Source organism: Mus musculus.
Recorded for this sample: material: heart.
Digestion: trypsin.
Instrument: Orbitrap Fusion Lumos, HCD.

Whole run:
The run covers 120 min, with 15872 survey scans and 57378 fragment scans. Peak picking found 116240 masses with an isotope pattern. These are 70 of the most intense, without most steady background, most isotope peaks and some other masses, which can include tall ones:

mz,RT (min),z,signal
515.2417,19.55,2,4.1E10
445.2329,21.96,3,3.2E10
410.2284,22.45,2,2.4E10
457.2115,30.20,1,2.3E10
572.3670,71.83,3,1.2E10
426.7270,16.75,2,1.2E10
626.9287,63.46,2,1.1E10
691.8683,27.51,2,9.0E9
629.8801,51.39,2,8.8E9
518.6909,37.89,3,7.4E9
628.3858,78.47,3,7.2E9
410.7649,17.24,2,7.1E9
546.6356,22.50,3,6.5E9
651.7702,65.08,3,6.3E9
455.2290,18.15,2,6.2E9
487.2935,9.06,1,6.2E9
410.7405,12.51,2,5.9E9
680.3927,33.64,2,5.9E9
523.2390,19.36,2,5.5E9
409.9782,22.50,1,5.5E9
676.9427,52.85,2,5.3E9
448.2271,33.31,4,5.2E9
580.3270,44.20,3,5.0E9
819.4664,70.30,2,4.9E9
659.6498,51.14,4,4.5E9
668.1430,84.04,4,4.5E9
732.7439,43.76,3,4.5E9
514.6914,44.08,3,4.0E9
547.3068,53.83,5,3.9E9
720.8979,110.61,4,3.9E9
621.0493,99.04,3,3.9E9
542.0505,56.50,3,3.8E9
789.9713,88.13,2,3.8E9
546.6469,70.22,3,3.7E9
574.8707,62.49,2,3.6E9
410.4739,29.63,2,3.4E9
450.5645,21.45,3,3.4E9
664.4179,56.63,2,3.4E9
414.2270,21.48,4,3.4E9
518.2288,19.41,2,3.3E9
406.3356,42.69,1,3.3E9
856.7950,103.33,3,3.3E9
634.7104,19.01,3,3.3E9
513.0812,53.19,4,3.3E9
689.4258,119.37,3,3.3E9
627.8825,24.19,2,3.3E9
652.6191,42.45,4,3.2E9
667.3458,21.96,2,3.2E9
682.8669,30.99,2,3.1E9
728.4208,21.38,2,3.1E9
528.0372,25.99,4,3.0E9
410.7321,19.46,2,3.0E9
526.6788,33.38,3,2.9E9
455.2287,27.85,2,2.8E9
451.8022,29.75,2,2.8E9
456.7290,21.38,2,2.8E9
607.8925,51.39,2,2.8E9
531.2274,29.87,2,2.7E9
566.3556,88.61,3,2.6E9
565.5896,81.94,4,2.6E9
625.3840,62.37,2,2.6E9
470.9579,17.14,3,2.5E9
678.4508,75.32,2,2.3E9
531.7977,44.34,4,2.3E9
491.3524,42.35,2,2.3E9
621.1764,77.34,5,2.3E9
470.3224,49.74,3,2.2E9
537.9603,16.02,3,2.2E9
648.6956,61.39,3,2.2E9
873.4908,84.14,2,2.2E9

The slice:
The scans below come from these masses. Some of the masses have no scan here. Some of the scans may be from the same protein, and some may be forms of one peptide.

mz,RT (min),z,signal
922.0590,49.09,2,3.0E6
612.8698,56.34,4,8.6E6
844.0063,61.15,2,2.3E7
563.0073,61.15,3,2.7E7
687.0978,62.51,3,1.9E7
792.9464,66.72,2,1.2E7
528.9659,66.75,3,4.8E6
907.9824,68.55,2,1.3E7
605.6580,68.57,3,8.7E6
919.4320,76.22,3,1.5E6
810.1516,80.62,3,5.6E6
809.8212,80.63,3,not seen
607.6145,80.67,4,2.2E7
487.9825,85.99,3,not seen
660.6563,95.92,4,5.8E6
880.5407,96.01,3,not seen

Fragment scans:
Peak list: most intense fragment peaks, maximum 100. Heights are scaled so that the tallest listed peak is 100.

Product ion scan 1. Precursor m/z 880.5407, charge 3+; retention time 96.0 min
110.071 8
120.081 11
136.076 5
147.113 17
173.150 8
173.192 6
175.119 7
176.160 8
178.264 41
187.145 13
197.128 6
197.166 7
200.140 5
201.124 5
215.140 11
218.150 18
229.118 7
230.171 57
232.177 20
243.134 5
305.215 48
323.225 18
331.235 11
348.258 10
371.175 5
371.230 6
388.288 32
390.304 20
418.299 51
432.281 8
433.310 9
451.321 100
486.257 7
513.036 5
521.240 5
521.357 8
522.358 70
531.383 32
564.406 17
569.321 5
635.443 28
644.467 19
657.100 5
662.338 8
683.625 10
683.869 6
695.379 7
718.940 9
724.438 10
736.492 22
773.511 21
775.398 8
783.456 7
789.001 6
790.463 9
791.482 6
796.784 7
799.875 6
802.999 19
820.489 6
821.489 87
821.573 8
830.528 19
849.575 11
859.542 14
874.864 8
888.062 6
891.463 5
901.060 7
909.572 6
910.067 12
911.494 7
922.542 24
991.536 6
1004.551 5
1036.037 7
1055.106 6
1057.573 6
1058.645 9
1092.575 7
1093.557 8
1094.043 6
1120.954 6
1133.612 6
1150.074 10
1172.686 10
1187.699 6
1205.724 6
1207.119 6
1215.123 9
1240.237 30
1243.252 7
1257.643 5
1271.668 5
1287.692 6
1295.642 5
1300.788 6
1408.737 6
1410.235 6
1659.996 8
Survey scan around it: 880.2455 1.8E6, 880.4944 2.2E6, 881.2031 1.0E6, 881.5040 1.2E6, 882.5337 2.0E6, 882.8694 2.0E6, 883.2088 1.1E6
What it could be:
1. (+304.21)-LLLEGVENK(+304.21)LTPC(+57.02)LK(+304.21) - confident
Peak identities: 305.215 cleaved tag | 371.175 int. PC(+57.02)L | 390.304 a1 | 418.299 b1 | 433.310 y1-H2O | 451.321 y1 | 531.383 b2 | 564.406 y2 | 644.467 b3 | 724.438 y3 | 773.511 b4 | 791.482 y8++ | 802.999 b9++ | 821.489 y4 | 830.528 b5 | 859.542 b10++ | 874.864 prec-NH3+++ | 901.060 b11-H2O++ | 910.067 b11++ | 922.542 y5 | 1058.645 b7 | 1172.686 b8

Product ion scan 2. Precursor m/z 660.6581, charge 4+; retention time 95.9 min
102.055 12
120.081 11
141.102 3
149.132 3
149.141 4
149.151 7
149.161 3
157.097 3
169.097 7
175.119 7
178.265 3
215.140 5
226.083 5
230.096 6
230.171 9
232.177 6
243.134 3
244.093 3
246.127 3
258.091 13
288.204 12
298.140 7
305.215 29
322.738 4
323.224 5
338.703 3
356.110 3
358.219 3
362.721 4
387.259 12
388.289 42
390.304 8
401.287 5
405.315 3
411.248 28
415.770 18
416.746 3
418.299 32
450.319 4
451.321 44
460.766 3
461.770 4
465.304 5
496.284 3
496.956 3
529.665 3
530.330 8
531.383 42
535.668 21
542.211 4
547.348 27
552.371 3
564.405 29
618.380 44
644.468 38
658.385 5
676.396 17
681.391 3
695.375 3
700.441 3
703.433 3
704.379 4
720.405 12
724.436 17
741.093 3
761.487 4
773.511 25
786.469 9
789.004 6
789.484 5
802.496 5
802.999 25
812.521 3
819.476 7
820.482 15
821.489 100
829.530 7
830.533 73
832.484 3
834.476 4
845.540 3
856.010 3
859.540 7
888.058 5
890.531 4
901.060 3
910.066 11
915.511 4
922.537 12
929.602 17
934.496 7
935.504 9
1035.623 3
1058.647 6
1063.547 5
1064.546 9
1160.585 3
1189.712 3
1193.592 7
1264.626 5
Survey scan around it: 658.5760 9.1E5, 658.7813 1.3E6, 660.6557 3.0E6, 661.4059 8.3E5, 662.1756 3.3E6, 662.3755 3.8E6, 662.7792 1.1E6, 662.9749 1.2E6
Same neutral mass as scan 1, at another charge and at about the same time. Recurring here: that scan's b9++, b10++, b11++, y1, y2, y3, y4 and y5.
What it could be:
1. (+304.21)-LLLEGVENK(+304.21)LTPC(+57.02)LK(+304.21) - confident
Peak identities: 102.055 E immonium | 157.097 int. GV | 215.140 int. LT | 226.083 int. EN-H2O | 230.096 int. PC(+57.02)-CO | 243.134 int. LE | 244.093 int. EN | 258.091 int. PC(+57.02) | 305.215 cleaved tag | 362.721 y3++ | 390.304 a1 | 411.248 y4++ | 418.299 b1 | 451.321 y1 | 461.770 y5++ | 531.383 b2 | 564.405 y2 | 644.468 b3 | 658.385 int. ENK(+304.21)-H2O | 676.396 int. ENK(+304.21) | 724.436 y3 | 761.487 int. NK(+304.21)LT | 773.511 b4 | 789.484 int. ENK(+304.21)L | 802.999 b9++ | 812.521 b5-H2O | 821.489 y4 | 830.533 b5 | 856.010 y9++ | 859.540 b10++ | 901.060 b11-H2O++ | 910.066 b11++ | 922.537 y5 | 929.602 b6 | 1035.623 y6 | 1058.647 b7

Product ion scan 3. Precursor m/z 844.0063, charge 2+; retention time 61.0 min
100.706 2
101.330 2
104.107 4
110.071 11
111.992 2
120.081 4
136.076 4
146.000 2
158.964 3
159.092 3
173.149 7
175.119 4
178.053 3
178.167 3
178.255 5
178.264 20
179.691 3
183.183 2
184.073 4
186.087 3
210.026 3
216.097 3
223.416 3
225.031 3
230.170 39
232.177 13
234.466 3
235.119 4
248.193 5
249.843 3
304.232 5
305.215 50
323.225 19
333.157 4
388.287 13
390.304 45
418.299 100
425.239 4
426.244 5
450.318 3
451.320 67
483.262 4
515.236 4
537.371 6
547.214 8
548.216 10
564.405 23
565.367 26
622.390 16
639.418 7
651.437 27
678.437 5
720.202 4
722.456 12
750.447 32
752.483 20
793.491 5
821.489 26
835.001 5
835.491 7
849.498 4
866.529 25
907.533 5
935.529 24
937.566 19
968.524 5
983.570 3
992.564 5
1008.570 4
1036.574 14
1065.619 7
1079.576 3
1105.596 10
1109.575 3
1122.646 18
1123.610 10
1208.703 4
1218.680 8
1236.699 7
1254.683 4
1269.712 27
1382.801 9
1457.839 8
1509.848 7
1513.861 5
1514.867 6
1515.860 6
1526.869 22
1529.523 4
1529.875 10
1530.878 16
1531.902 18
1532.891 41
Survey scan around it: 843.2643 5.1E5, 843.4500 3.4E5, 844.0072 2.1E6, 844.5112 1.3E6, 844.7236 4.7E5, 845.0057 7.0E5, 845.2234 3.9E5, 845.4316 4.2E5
What it could be:
1. (+304.21)-IFGQANTSLK(+304.21) - confident
Peak identities: 120.081 F immonium | 186.087 int. GQ | 216.097 int. NT | 305.215 cleaved tag | 333.157 int. FGQ | 390.304 a1 | 418.299 b1 | 451.320 y1 | 537.371 a2 | 564.405 y2 | 565.367 b2 | 622.390 b3 | 651.437 y3 | 722.456 a4 | 750.447 b4 | 752.483 y4 | 793.491 a5 | 821.489 b5 | 835.001 prec-H2O++ | 835.491 prec-NH3++ | 849.498 y5-NH3 | 866.529 y5 | 907.533 a6 | 935.529 b6 | 937.566 y6 | 1036.574 b7 | 1065.619 y7 | 1105.596 b8-H2O | 1122.646 y8 | 1123.610 b8 | 1208.703 a9 | 1218.680 b9-H2O | 1236.699 b9 | 1269.712 y9

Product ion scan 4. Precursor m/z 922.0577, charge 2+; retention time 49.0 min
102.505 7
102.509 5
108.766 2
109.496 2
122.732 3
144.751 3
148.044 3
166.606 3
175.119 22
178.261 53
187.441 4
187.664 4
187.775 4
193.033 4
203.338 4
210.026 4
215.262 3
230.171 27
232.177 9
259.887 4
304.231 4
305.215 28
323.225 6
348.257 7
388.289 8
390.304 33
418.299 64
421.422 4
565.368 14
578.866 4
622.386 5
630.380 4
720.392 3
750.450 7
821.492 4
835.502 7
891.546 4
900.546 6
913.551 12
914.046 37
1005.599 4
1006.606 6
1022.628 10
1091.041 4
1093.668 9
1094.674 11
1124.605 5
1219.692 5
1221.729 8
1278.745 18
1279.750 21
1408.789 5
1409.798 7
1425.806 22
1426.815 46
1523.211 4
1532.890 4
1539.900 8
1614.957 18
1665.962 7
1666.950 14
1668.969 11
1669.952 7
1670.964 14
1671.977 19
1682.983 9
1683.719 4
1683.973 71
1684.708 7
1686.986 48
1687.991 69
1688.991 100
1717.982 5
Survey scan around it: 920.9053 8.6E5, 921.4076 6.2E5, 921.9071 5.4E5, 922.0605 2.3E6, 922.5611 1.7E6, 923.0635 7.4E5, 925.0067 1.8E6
Compared with scan 3, this peptide measures about 156.10 Da heavier. The peaks in common include that scan's b1, b2, b3, b4 and b5. Shifted by that mass: that scan's y5 to 1022.628 (y6 here), y6 to 1093.668 (y7 here), y7 to 1221.729 (y8 here), y8 to 1278.745 (y9 here), y9 to 1425.806 (y10 here).
What it could be:
1. (+304.21)-IFGQANTSLK(+304.21)R - confident
Peak identities: 175.119 y1 | 305.215 cleaved tag | 390.304 a1 | 418.299 b1 | 565.368 b2 | 622.386 b3 | 750.450 b4 | 821.492 b5 | 891.546 y5-NH3 | 913.551 prec-NH3++ | 1005.599 y6-NH3 | 1022.628 y6 | 1093.668 y7 | 1094.674 y7 isotope | 1221.729 y8 | 1278.745 y9 | 1279.750 y9 isotope | 1408.789 y10-NH3 | 1409.798 y10-NH3 isotope | 1425.806 y10

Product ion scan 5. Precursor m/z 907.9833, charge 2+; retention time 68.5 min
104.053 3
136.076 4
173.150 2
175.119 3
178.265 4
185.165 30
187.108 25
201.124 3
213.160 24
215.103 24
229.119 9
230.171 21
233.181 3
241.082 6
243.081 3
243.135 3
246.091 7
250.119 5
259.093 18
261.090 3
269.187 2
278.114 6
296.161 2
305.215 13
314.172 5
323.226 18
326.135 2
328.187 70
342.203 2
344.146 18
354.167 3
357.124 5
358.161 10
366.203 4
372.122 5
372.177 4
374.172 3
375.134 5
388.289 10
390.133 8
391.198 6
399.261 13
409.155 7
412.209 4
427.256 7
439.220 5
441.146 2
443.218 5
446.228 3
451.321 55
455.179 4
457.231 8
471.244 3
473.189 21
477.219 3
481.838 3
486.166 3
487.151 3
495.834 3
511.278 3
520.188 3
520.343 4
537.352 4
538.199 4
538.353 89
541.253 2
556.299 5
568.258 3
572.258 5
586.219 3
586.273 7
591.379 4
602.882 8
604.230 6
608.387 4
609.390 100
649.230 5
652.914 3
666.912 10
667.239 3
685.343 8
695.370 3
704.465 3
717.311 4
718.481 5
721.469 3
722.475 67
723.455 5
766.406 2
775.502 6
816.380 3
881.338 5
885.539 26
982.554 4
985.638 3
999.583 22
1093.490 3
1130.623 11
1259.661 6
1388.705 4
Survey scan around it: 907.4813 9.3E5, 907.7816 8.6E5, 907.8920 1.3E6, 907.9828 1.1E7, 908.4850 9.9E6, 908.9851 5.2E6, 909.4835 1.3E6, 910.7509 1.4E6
What it could be:
1. LVDVEEMNYLASK(+304.21) - confident
Peak identities: 104.053 M immonium | 136.076 Y immonium | 185.165 a2 | 187.108 int. VD-CO | 201.124 int. VE-CO | 213.160 b2 | 215.103 int. VD | 229.119 int. VE | 241.082 int. EE-H2O | 243.081 int. EM-H2O | 246.091 int. MN | 250.119 int. NY-CO | 259.093 int. EE | 261.090 int. EM | 278.114 int. NY | 305.215 cleaved tag | 314.172 int. VDV | 326.135 int. DVE-H2O | 328.187 b3 | 344.146 int. DVE | 357.124 int. EMN-H2O | 358.161 int. VEE | 372.122 int. EEM-H2O | 375.134 int. EMN | 390.133 int. EEM | 391.198 int. NYL | 399.261 a4 | 409.155 int. MNY | 427.256 b4 | 443.218 int. VDVE | 451.321 y1 | 473.189 int. DVEE | 520.343 y2-H2O | 538.199 int. EMNY | 538.353 y2 | 556.299 b5 | 591.379 y3-H2O | 609.390 y3 | 685.343 b6 | 704.465 y4-H2O | 722.475 y4 | 816.380 b7 | 885.539 y5 | 982.554 y6-NH3 | 999.583 y6 | 1093.490 b9 | 1130.623 y7 | 1259.661 y8 | 1388.705 y9

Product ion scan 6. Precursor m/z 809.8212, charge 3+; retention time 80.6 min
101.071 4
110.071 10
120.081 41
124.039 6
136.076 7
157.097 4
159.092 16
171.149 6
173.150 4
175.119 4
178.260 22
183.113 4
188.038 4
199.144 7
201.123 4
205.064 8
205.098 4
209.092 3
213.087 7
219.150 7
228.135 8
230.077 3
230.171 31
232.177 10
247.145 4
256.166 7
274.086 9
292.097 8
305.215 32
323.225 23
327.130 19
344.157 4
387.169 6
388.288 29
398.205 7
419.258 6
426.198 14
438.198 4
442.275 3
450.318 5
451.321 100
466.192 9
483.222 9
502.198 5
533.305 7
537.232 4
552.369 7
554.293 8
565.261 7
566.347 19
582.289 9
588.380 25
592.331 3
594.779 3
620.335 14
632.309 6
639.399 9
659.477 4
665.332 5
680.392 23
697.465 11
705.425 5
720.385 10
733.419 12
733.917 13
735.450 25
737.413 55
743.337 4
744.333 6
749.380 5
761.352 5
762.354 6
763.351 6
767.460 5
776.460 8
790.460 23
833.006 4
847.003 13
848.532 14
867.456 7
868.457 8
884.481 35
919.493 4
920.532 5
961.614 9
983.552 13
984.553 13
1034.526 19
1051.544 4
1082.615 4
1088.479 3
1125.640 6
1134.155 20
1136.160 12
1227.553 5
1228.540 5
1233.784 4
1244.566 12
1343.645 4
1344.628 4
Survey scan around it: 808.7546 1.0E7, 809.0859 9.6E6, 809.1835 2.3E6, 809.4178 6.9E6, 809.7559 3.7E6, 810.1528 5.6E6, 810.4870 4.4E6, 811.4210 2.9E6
What it could be:
1. (+304.21)-NNSLWDK(+304.21)LIFHK(+304.21) - confident
Peak identities: 110.071 H immonium | 120.081 F immonium | 159.092 W immonium | 305.215 cleaved tag | 419.258 b1 | 451.321 y1 | 533.305 b2 | 588.380 y2 | 620.335 b3 | 659.477 int. K(+304.21)LI | 697.465 y6++ | 705.425 a4 | 733.419 b4 | 733.917 b7++ | 735.450 y3 | 790.460 b8++ | 847.003 b9++ | 848.532 y4 | 919.493 b5 | 920.532 b10++ | 961.614 y5 | 1034.526 b6

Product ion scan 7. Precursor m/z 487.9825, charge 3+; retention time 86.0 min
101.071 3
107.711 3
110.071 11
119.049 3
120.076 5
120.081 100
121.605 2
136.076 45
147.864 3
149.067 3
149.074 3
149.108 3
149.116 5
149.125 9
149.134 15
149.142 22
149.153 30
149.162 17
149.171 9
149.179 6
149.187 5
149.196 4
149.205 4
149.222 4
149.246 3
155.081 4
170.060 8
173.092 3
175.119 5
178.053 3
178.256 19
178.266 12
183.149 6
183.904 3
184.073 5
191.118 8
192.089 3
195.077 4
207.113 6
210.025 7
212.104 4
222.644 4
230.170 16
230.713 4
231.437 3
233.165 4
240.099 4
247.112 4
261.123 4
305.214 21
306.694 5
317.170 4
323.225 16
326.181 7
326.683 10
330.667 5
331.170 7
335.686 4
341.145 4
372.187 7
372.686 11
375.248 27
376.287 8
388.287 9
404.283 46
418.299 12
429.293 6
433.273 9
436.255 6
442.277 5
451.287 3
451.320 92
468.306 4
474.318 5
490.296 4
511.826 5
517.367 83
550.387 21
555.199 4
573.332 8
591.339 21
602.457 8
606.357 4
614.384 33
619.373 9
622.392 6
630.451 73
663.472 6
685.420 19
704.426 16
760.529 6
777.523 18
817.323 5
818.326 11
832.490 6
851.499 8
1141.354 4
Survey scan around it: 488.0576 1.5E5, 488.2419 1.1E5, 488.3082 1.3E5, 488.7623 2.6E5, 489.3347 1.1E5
What it could be:
1. (+304.21)-VLIFAYK(+304.21) - confident
Peak identities: 120.081 F immonium | 136.076 Y immonium | 305.214 cleaved tag | 376.287 a1 | 404.283 b1 | 451.320 y1 | 517.367 b2 | 602.457 a3 | 614.384 y2 | 630.451 b3 | 685.420 y3 | 777.523 b4 | 832.490 y4

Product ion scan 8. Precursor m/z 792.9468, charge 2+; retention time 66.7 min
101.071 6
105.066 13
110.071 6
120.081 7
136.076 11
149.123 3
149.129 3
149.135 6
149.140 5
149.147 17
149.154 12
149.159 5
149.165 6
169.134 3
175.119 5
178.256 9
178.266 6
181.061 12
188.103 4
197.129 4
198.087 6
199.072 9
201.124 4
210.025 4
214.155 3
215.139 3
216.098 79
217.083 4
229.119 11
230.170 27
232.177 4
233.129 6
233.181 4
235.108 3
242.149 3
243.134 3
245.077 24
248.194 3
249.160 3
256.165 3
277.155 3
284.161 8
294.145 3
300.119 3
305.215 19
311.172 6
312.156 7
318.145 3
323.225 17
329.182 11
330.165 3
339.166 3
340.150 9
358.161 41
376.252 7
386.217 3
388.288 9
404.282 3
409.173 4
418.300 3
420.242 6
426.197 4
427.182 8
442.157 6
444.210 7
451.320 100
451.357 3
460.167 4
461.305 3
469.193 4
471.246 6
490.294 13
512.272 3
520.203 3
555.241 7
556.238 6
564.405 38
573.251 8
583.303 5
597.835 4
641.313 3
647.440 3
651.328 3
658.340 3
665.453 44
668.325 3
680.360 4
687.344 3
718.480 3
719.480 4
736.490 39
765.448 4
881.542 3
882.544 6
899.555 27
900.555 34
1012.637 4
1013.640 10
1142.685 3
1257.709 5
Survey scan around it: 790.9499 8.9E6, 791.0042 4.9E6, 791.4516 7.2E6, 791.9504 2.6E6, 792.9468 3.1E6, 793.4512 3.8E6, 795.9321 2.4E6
What it could be:
1. SQIDELYATIK(+304.21) - confident
Peak identities: 101.071 Q immonium | 136.076 Y immonium | 188.103 a2 | 197.129 int. TI-H2O | 198.087 b2-H2O | 199.072 b2-NH3 | 201.124 int. ID-CO | 214.155 int. QI-CO | 215.139 int. TI | 216.098 b2 | 217.083 int. DE-CO | 229.119 int. ID | 235.108 int. YA | 242.149 int. QI | 243.134 int. EL | 245.077 int. DE | 249.160 int. LY-CO | 277.155 int. LY | 305.215 cleaved tag | 311.172 b3-H2O | 312.156 b3-NH3 | 329.182 b3 | 340.150 int. IDE-H2O | 358.161 int. IDE | 426.197 b4-H2O | 427.182 b4-NH3 | 444.210 b4 | 451.320 y1 | 471.246 int. IDEL | 555.241 b5-H2O | 564.405 y2 | 573.251 b5 | 647.440 y3-H2O | 665.453 y3 | 668.325 b6-H2O | 718.480 y4-H2O | 736.490 y4 | 881.542 y5-H2O | 899.555 y5 | 1012.637 y6

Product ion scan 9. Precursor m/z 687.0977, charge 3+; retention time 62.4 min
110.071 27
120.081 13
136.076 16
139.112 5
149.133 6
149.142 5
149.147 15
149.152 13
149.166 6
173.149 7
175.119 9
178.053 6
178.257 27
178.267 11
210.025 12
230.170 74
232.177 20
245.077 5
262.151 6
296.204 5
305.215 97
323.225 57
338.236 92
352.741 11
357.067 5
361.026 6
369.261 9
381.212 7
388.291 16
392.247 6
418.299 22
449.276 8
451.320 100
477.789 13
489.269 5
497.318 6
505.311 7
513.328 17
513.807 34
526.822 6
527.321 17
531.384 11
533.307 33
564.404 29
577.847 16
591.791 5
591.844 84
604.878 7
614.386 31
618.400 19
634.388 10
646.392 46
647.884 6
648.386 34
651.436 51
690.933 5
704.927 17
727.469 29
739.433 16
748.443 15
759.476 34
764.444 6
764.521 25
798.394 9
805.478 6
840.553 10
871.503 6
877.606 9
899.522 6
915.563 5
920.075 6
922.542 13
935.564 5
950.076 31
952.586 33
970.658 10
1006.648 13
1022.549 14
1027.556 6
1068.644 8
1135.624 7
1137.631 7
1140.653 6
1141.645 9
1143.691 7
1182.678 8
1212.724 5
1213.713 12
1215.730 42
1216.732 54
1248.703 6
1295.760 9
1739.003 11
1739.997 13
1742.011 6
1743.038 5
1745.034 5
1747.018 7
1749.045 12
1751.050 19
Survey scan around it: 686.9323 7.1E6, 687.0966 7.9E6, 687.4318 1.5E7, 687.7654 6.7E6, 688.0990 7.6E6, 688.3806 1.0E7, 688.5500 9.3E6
What it could be:
1. (+304.21)-K(+304.21)C(+57.02)GVEIISLK(+304.21) - confident
Peak identities: 305.215 cleaved tag | 369.261 b1++ | 449.276 b2++ | 451.320 y1 | 477.789 b3++ | 527.321 b4++ | 564.404 y2 | 591.844 b5++ | 648.386 b6++ | 651.436 y3 | 704.927 b7++ | 739.433 b8-H2O++ | 748.443 b8++ | 764.521 y4 | 877.606 y5 | 1006.648 y6 | 1182.678 b5 | 1295.760 b6

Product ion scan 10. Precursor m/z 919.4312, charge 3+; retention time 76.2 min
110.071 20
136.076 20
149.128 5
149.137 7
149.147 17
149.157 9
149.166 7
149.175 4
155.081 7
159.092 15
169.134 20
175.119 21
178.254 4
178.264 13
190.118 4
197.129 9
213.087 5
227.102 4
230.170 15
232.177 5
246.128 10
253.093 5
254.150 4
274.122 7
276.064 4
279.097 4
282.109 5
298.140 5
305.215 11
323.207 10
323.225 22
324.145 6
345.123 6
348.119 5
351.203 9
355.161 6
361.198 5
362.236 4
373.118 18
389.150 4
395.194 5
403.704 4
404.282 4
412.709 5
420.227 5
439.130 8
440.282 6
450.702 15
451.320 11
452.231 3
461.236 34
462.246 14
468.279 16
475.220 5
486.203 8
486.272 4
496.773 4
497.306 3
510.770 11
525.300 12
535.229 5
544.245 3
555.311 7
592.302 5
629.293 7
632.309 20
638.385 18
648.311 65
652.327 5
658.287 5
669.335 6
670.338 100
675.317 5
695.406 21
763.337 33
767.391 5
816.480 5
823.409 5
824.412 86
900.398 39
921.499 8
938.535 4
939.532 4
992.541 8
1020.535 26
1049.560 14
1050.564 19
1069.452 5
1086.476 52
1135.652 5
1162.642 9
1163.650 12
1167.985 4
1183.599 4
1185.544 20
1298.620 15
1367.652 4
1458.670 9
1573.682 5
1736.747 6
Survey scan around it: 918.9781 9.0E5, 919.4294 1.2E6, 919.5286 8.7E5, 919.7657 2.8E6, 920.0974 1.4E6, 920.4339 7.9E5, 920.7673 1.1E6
What it could be:
1. (+304.21)-YSDPGPVYDC(+57.02)LVWHDGETWR - confident
Peak identities: 110.071 H immonium | 136.076 Y immonium | 155.081 int. PG | 159.092 W immonium | 169.134 int. PV-CO | 175.119 y1 | 197.129 int. PV | 213.087 int. DP | 246.128 int. C(+57.02)L-CO | 253.093 int. HD | 254.150 int. GPV | 274.122 int. C(+57.02)L | 276.064 int. DC(+57.02) | 279.097 int. YD | 305.215 cleaved tag | 324.145 int. WH | 351.203 int. PGPV | 361.198 y2 | 389.150 int. DC(+57.02)L | 439.130 int. YDC(+57.02) | 440.282 a1 | 450.702 y7++ | 462.246 y3 | 468.279 b1 | 475.220 int. PVYD | 535.229 y8-NH3++ | 555.311 b2 | 629.293 int. PGPVYD | 648.311 y5 | 652.327 b3-H2O | 670.338 b3 | 763.337 y6 | 767.391 b4 | 824.412 b5 | 900.398 y7 | 992.541 a7 | 1020.535 b7 | 1069.452 y8-NH3 | 1086.476 y8 | 1183.599 b8 | 1185.544 y9 | 1298.620 b9 | 1573.682 y12 | 1736.747 y13

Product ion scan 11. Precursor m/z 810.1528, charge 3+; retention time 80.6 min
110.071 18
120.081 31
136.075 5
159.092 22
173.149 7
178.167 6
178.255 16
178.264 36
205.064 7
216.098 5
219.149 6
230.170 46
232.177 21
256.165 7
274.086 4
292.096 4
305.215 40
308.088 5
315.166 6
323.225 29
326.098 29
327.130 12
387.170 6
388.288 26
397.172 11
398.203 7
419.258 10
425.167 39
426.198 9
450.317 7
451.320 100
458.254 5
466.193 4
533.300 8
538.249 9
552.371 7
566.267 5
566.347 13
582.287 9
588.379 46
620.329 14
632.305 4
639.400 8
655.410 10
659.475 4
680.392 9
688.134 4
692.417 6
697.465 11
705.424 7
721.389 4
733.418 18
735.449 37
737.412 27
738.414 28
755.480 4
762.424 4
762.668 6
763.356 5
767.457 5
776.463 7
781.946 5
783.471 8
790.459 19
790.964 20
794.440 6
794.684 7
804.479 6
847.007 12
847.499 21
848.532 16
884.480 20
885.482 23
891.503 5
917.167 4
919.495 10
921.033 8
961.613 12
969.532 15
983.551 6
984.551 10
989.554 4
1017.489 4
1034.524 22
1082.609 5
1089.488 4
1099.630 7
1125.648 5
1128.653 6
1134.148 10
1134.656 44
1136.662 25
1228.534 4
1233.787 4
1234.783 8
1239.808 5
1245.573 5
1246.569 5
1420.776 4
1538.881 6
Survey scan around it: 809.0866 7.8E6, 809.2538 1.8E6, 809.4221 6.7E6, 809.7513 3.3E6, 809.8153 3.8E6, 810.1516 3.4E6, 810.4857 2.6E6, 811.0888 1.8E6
What it could be:
1. (+304.21)-NNSLWDK(+304.21)LIFHK(+304.21) isolated at M+1 - confident
Peak identities: 110.071 H immonium | 120.081 F immonium | 159.092 W immonium | 305.215 cleaved tag | 315.166 int. NSL | 419.258 b1 | 451.320 y1 | 533.300 b2 | 588.379 y2 | 620.329 b3 | 659.475 int. K(+304.21)LI | 697.465 y6++ | 705.424 a4 | 733.418 b4 | 735.449 y3 | 781.946 b8-NH3++ | 790.459 b8++ | 790.964 b8++ isotope | 847.007 b9++ | 847.499 int. LWDK(+304.21) | 848.532 y4 | 891.503 a5 | 919.495 b5 | 961.613 y5 | 1017.489 b6-NH3 | 1034.524 b6

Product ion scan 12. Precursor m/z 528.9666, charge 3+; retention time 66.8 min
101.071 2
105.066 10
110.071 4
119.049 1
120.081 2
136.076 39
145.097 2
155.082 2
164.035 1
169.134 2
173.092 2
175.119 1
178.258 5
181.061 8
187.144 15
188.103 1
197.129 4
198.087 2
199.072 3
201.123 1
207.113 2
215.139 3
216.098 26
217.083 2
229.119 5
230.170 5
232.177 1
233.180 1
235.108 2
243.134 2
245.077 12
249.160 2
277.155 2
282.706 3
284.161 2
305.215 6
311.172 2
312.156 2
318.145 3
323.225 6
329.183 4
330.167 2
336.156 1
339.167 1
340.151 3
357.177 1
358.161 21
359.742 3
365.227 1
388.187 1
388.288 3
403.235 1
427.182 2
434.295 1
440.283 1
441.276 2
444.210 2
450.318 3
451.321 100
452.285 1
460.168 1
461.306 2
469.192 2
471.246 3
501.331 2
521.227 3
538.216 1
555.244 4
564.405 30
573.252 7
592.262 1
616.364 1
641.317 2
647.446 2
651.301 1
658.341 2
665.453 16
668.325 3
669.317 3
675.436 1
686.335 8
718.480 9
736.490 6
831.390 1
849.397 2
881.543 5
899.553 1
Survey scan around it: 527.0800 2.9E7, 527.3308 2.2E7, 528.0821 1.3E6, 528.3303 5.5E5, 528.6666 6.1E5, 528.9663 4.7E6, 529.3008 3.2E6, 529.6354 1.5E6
Same neutral mass as scan 8, in a different charge state and at about the same time. The peaks in common include that scan's b3, b4, b5, y1, y2, y3, y4 and y5.
What it could be:
1. SQIDELYATIK(+304.21) - confident
Peak identities: 101.071 Q immonium | 136.076 Y immonium | 145.097 int. AT-CO | 155.082 int. AT-H2O | 173.092 int. AT | 187.144 int. TI-CO | 188.103 a2 | 197.129 int. TI-H2O | 198.087 b2-H2O | 199.072 b2-NH3 | 201.123 int. ID-CO | 207.113 int. YA-CO | 215.139 int. TI | 216.098 b2 | 217.083 int. DE-CO | 229.119 int. ID | 235.108 int. YA | 243.134 int. EL | 245.077 int. DE | 249.160 int. LY-CO | 277.155 int. LY | 282.706 y2++ | 305.215 cleaved tag | 311.172 b3-H2O | 312.156 b3-NH3 | 318.145 int. YAT-H2O | 329.183 b3 | 336.156 int. YAT | 340.151 int. IDE-H2O | 357.177 int. QID | 358.161 int. IDE | 359.742 y4-H2O++ | 427.182 b4-NH3 | 434.295 y1-NH3 | 441.276 y5-H2O++ | 444.210 b4 | 451.321 y1 | 471.246 int. IDEL | 521.227 int. DELY | 555.244 b5-H2O | 564.405 y2 | 573.252 b5 | 647.446 y3-H2O | 658.341 a6 | 665.453 y3 | 668.325 b6-H2O | 686.335 b6 | 718.480 y4-H2O | 736.490 y4 | 831.390 b7-H2O | 849.397 b7 | 881.543 y5-H2O | 899.553 y5

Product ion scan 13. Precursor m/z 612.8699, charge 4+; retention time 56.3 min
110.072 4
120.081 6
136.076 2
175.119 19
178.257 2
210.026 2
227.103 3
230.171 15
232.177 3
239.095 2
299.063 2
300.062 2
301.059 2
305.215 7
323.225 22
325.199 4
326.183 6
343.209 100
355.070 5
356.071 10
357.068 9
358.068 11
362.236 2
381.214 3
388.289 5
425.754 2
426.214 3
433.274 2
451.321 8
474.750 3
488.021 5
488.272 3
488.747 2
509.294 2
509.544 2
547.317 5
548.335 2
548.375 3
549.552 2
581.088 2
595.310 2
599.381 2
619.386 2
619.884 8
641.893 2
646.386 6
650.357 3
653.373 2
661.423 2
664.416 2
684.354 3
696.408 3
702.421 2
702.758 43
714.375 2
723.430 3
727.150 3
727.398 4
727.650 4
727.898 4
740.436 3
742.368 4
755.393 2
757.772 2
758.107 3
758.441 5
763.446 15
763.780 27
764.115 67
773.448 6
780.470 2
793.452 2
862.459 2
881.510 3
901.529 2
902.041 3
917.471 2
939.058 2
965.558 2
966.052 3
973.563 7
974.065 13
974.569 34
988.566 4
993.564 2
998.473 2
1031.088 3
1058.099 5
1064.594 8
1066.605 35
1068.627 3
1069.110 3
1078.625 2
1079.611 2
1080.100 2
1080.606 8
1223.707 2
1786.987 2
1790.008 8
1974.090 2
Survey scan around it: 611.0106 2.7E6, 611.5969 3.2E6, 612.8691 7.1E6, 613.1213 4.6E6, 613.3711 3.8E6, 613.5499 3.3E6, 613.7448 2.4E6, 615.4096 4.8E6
What it could be:
1. (+304.21)-GANVFK(+304.21)GYLK(+304.21)DPAR - confident
Peak identities: 120.081 F immonium | 136.076 Y immonium | 175.119 y1 | 305.215 cleaved tag | 325.199 y3-H2O | 326.183 y3-NH3 | 343.209 y3 | 362.236 b1 | 433.274 b2 | 547.317 b3 | 641.893 b7++ | 646.386 b4 | 661.423 int. LK(+304.21)D | 664.416 b10+++ | 696.408 y13+++ | 702.758 b11+++ | 723.430 b8++ | 793.452 b5 | 902.041 y10++ | 1223.707 y8

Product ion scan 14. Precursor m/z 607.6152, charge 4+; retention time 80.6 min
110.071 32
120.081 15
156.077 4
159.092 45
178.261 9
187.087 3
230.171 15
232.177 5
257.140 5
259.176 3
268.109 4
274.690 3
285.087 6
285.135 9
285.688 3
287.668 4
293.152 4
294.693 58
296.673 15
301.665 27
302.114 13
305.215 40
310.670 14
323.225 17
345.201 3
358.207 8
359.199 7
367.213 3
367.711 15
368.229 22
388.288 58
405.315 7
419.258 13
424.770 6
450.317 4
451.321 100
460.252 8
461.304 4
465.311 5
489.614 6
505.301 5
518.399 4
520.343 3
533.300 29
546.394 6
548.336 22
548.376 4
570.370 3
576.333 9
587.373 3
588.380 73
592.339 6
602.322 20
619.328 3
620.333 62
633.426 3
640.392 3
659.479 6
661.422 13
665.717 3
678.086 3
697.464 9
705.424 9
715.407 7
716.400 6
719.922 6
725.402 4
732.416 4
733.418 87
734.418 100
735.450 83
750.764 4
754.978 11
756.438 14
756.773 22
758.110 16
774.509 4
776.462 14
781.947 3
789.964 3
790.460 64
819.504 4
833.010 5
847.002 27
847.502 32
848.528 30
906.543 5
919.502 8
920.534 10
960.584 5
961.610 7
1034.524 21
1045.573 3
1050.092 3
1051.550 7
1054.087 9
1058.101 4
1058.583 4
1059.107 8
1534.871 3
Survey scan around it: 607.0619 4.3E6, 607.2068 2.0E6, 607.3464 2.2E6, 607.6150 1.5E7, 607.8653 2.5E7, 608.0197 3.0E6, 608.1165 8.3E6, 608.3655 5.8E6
Same neutral mass as scan 6, at another charge and at about the same time. Recurring here: that scan's b9++, b10++, y1, y2, y3, y4, y5 and y6++.
What it could be:
1. (+304.21)-NNSLWDK(+304.21)LIFHK(+304.21) - confident
Peak identities: 110.071 H immonium | 120.081 F immonium | 159.092 W immonium | 257.140 int. FH-CO | 285.135 int. FH | 294.693 y2++ | 302.114 int. WD | 305.215 cleaved tag | 368.229 y3++ | 419.258 b1 | 424.770 y4++ | 451.321 y1 | 465.311 y6+++ | 505.301 a2 | 518.399 int. K(+304.21)L-CO | 520.343 int. DK(+304.21)-CO | 533.300 b2 | 546.394 int. K(+304.21)L | 548.336 int. DK(+304.21) | 570.370 y2-H2O | 588.380 y2 | 592.339 a3 | 602.322 b3-H2O | 620.333 b3 | 659.479 int. K(+304.21)LI | 661.422 int. DK(+304.21)L | 697.464 y6++ | 705.424 a4 | 715.407 b4-H2O | 725.402 b7-NH3++ | 733.418 b4 | 734.418 int. WDK(+304.21) | 735.450 y3 | 754.978 y7++ | 774.509 int. DK(+304.21)LI | 781.947 b8-NH3++ | 790.460 b8++ | 847.002 b9++ | 847.502 int. LWDK(+304.21) | 848.528 y4 | 919.502 b5 | 920.534 b10++ | 961.610 y5 | 1034.524 b6

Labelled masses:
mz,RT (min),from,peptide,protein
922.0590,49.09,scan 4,(+304.21)-IFGQANTSLK(+304.21)R,Acsl1
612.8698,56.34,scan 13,(+304.21)-GANVFK(+304.21)GYLK(+304.21)DPAR,Acsl1
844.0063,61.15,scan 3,(+304.21)-IFGQANTSLK(+304.21),Acsl1
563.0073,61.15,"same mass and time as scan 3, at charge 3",(+304.21)-IFGQANTSLK(+304.21),Acsl1
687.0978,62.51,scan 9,(+304.21)-K(+304.21)C(+57.02)GVEIISLK(+304.21),Acsl1
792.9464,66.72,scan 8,SQIDELYATIK(+304.21),Acsl1
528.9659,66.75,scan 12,SQIDELYATIK(+304.21),Acsl1
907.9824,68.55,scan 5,LVDVEEMNYLASK(+304.21),Acsl1
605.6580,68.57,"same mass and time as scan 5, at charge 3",LVDVEEMNYLASK(+304.21),Acsl1
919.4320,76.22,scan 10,(+304.21)-YSDPGPVYDC(+57.02)LVWHDGETWR,Tpp2
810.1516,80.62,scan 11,(+304.21)-NNSLWDK(+304.21)LIFHK(+304.21) isolated at M+1,Acsl1
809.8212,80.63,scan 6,(+304.21)-NNSLWDK(+304.21)LIFHK(+304.21),Acsl1
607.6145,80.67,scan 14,(+304.21)-NNSLWDK(+304.21)LIFHK(+304.21),Acsl1
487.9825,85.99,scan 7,(+304.21)-VLIFAYK(+304.21),Tpp2
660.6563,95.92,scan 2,(+304.21)-LLLEGVENK(+304.21)LTPC(+57.02)LK(+304.21),Acsl1
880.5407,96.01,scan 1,(+304.21)-LLLEGVENK(+304.21)LTPC(+57.02)LK(+304.21),Acsl1

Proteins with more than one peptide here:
- Scans 1, 2, 3, 4, 5, 6, 8, 9, 11, 12, 13 and 14: 8 peptides of Long-chain-fatty-acid--CoA ligase 1 (Acsl1, P41216). These scans cover residues 209-223, 241-250, 378-388, 409-420, 492-504, 513-526 and 688-698 of its 699 residues.
- Scans 7 and 10: 2 peptides of Tripeptidyl-peptidase 2 (Tpp2, Q64514). These scans cover residues 188-207 and 1194-1200 of its 1262 residues.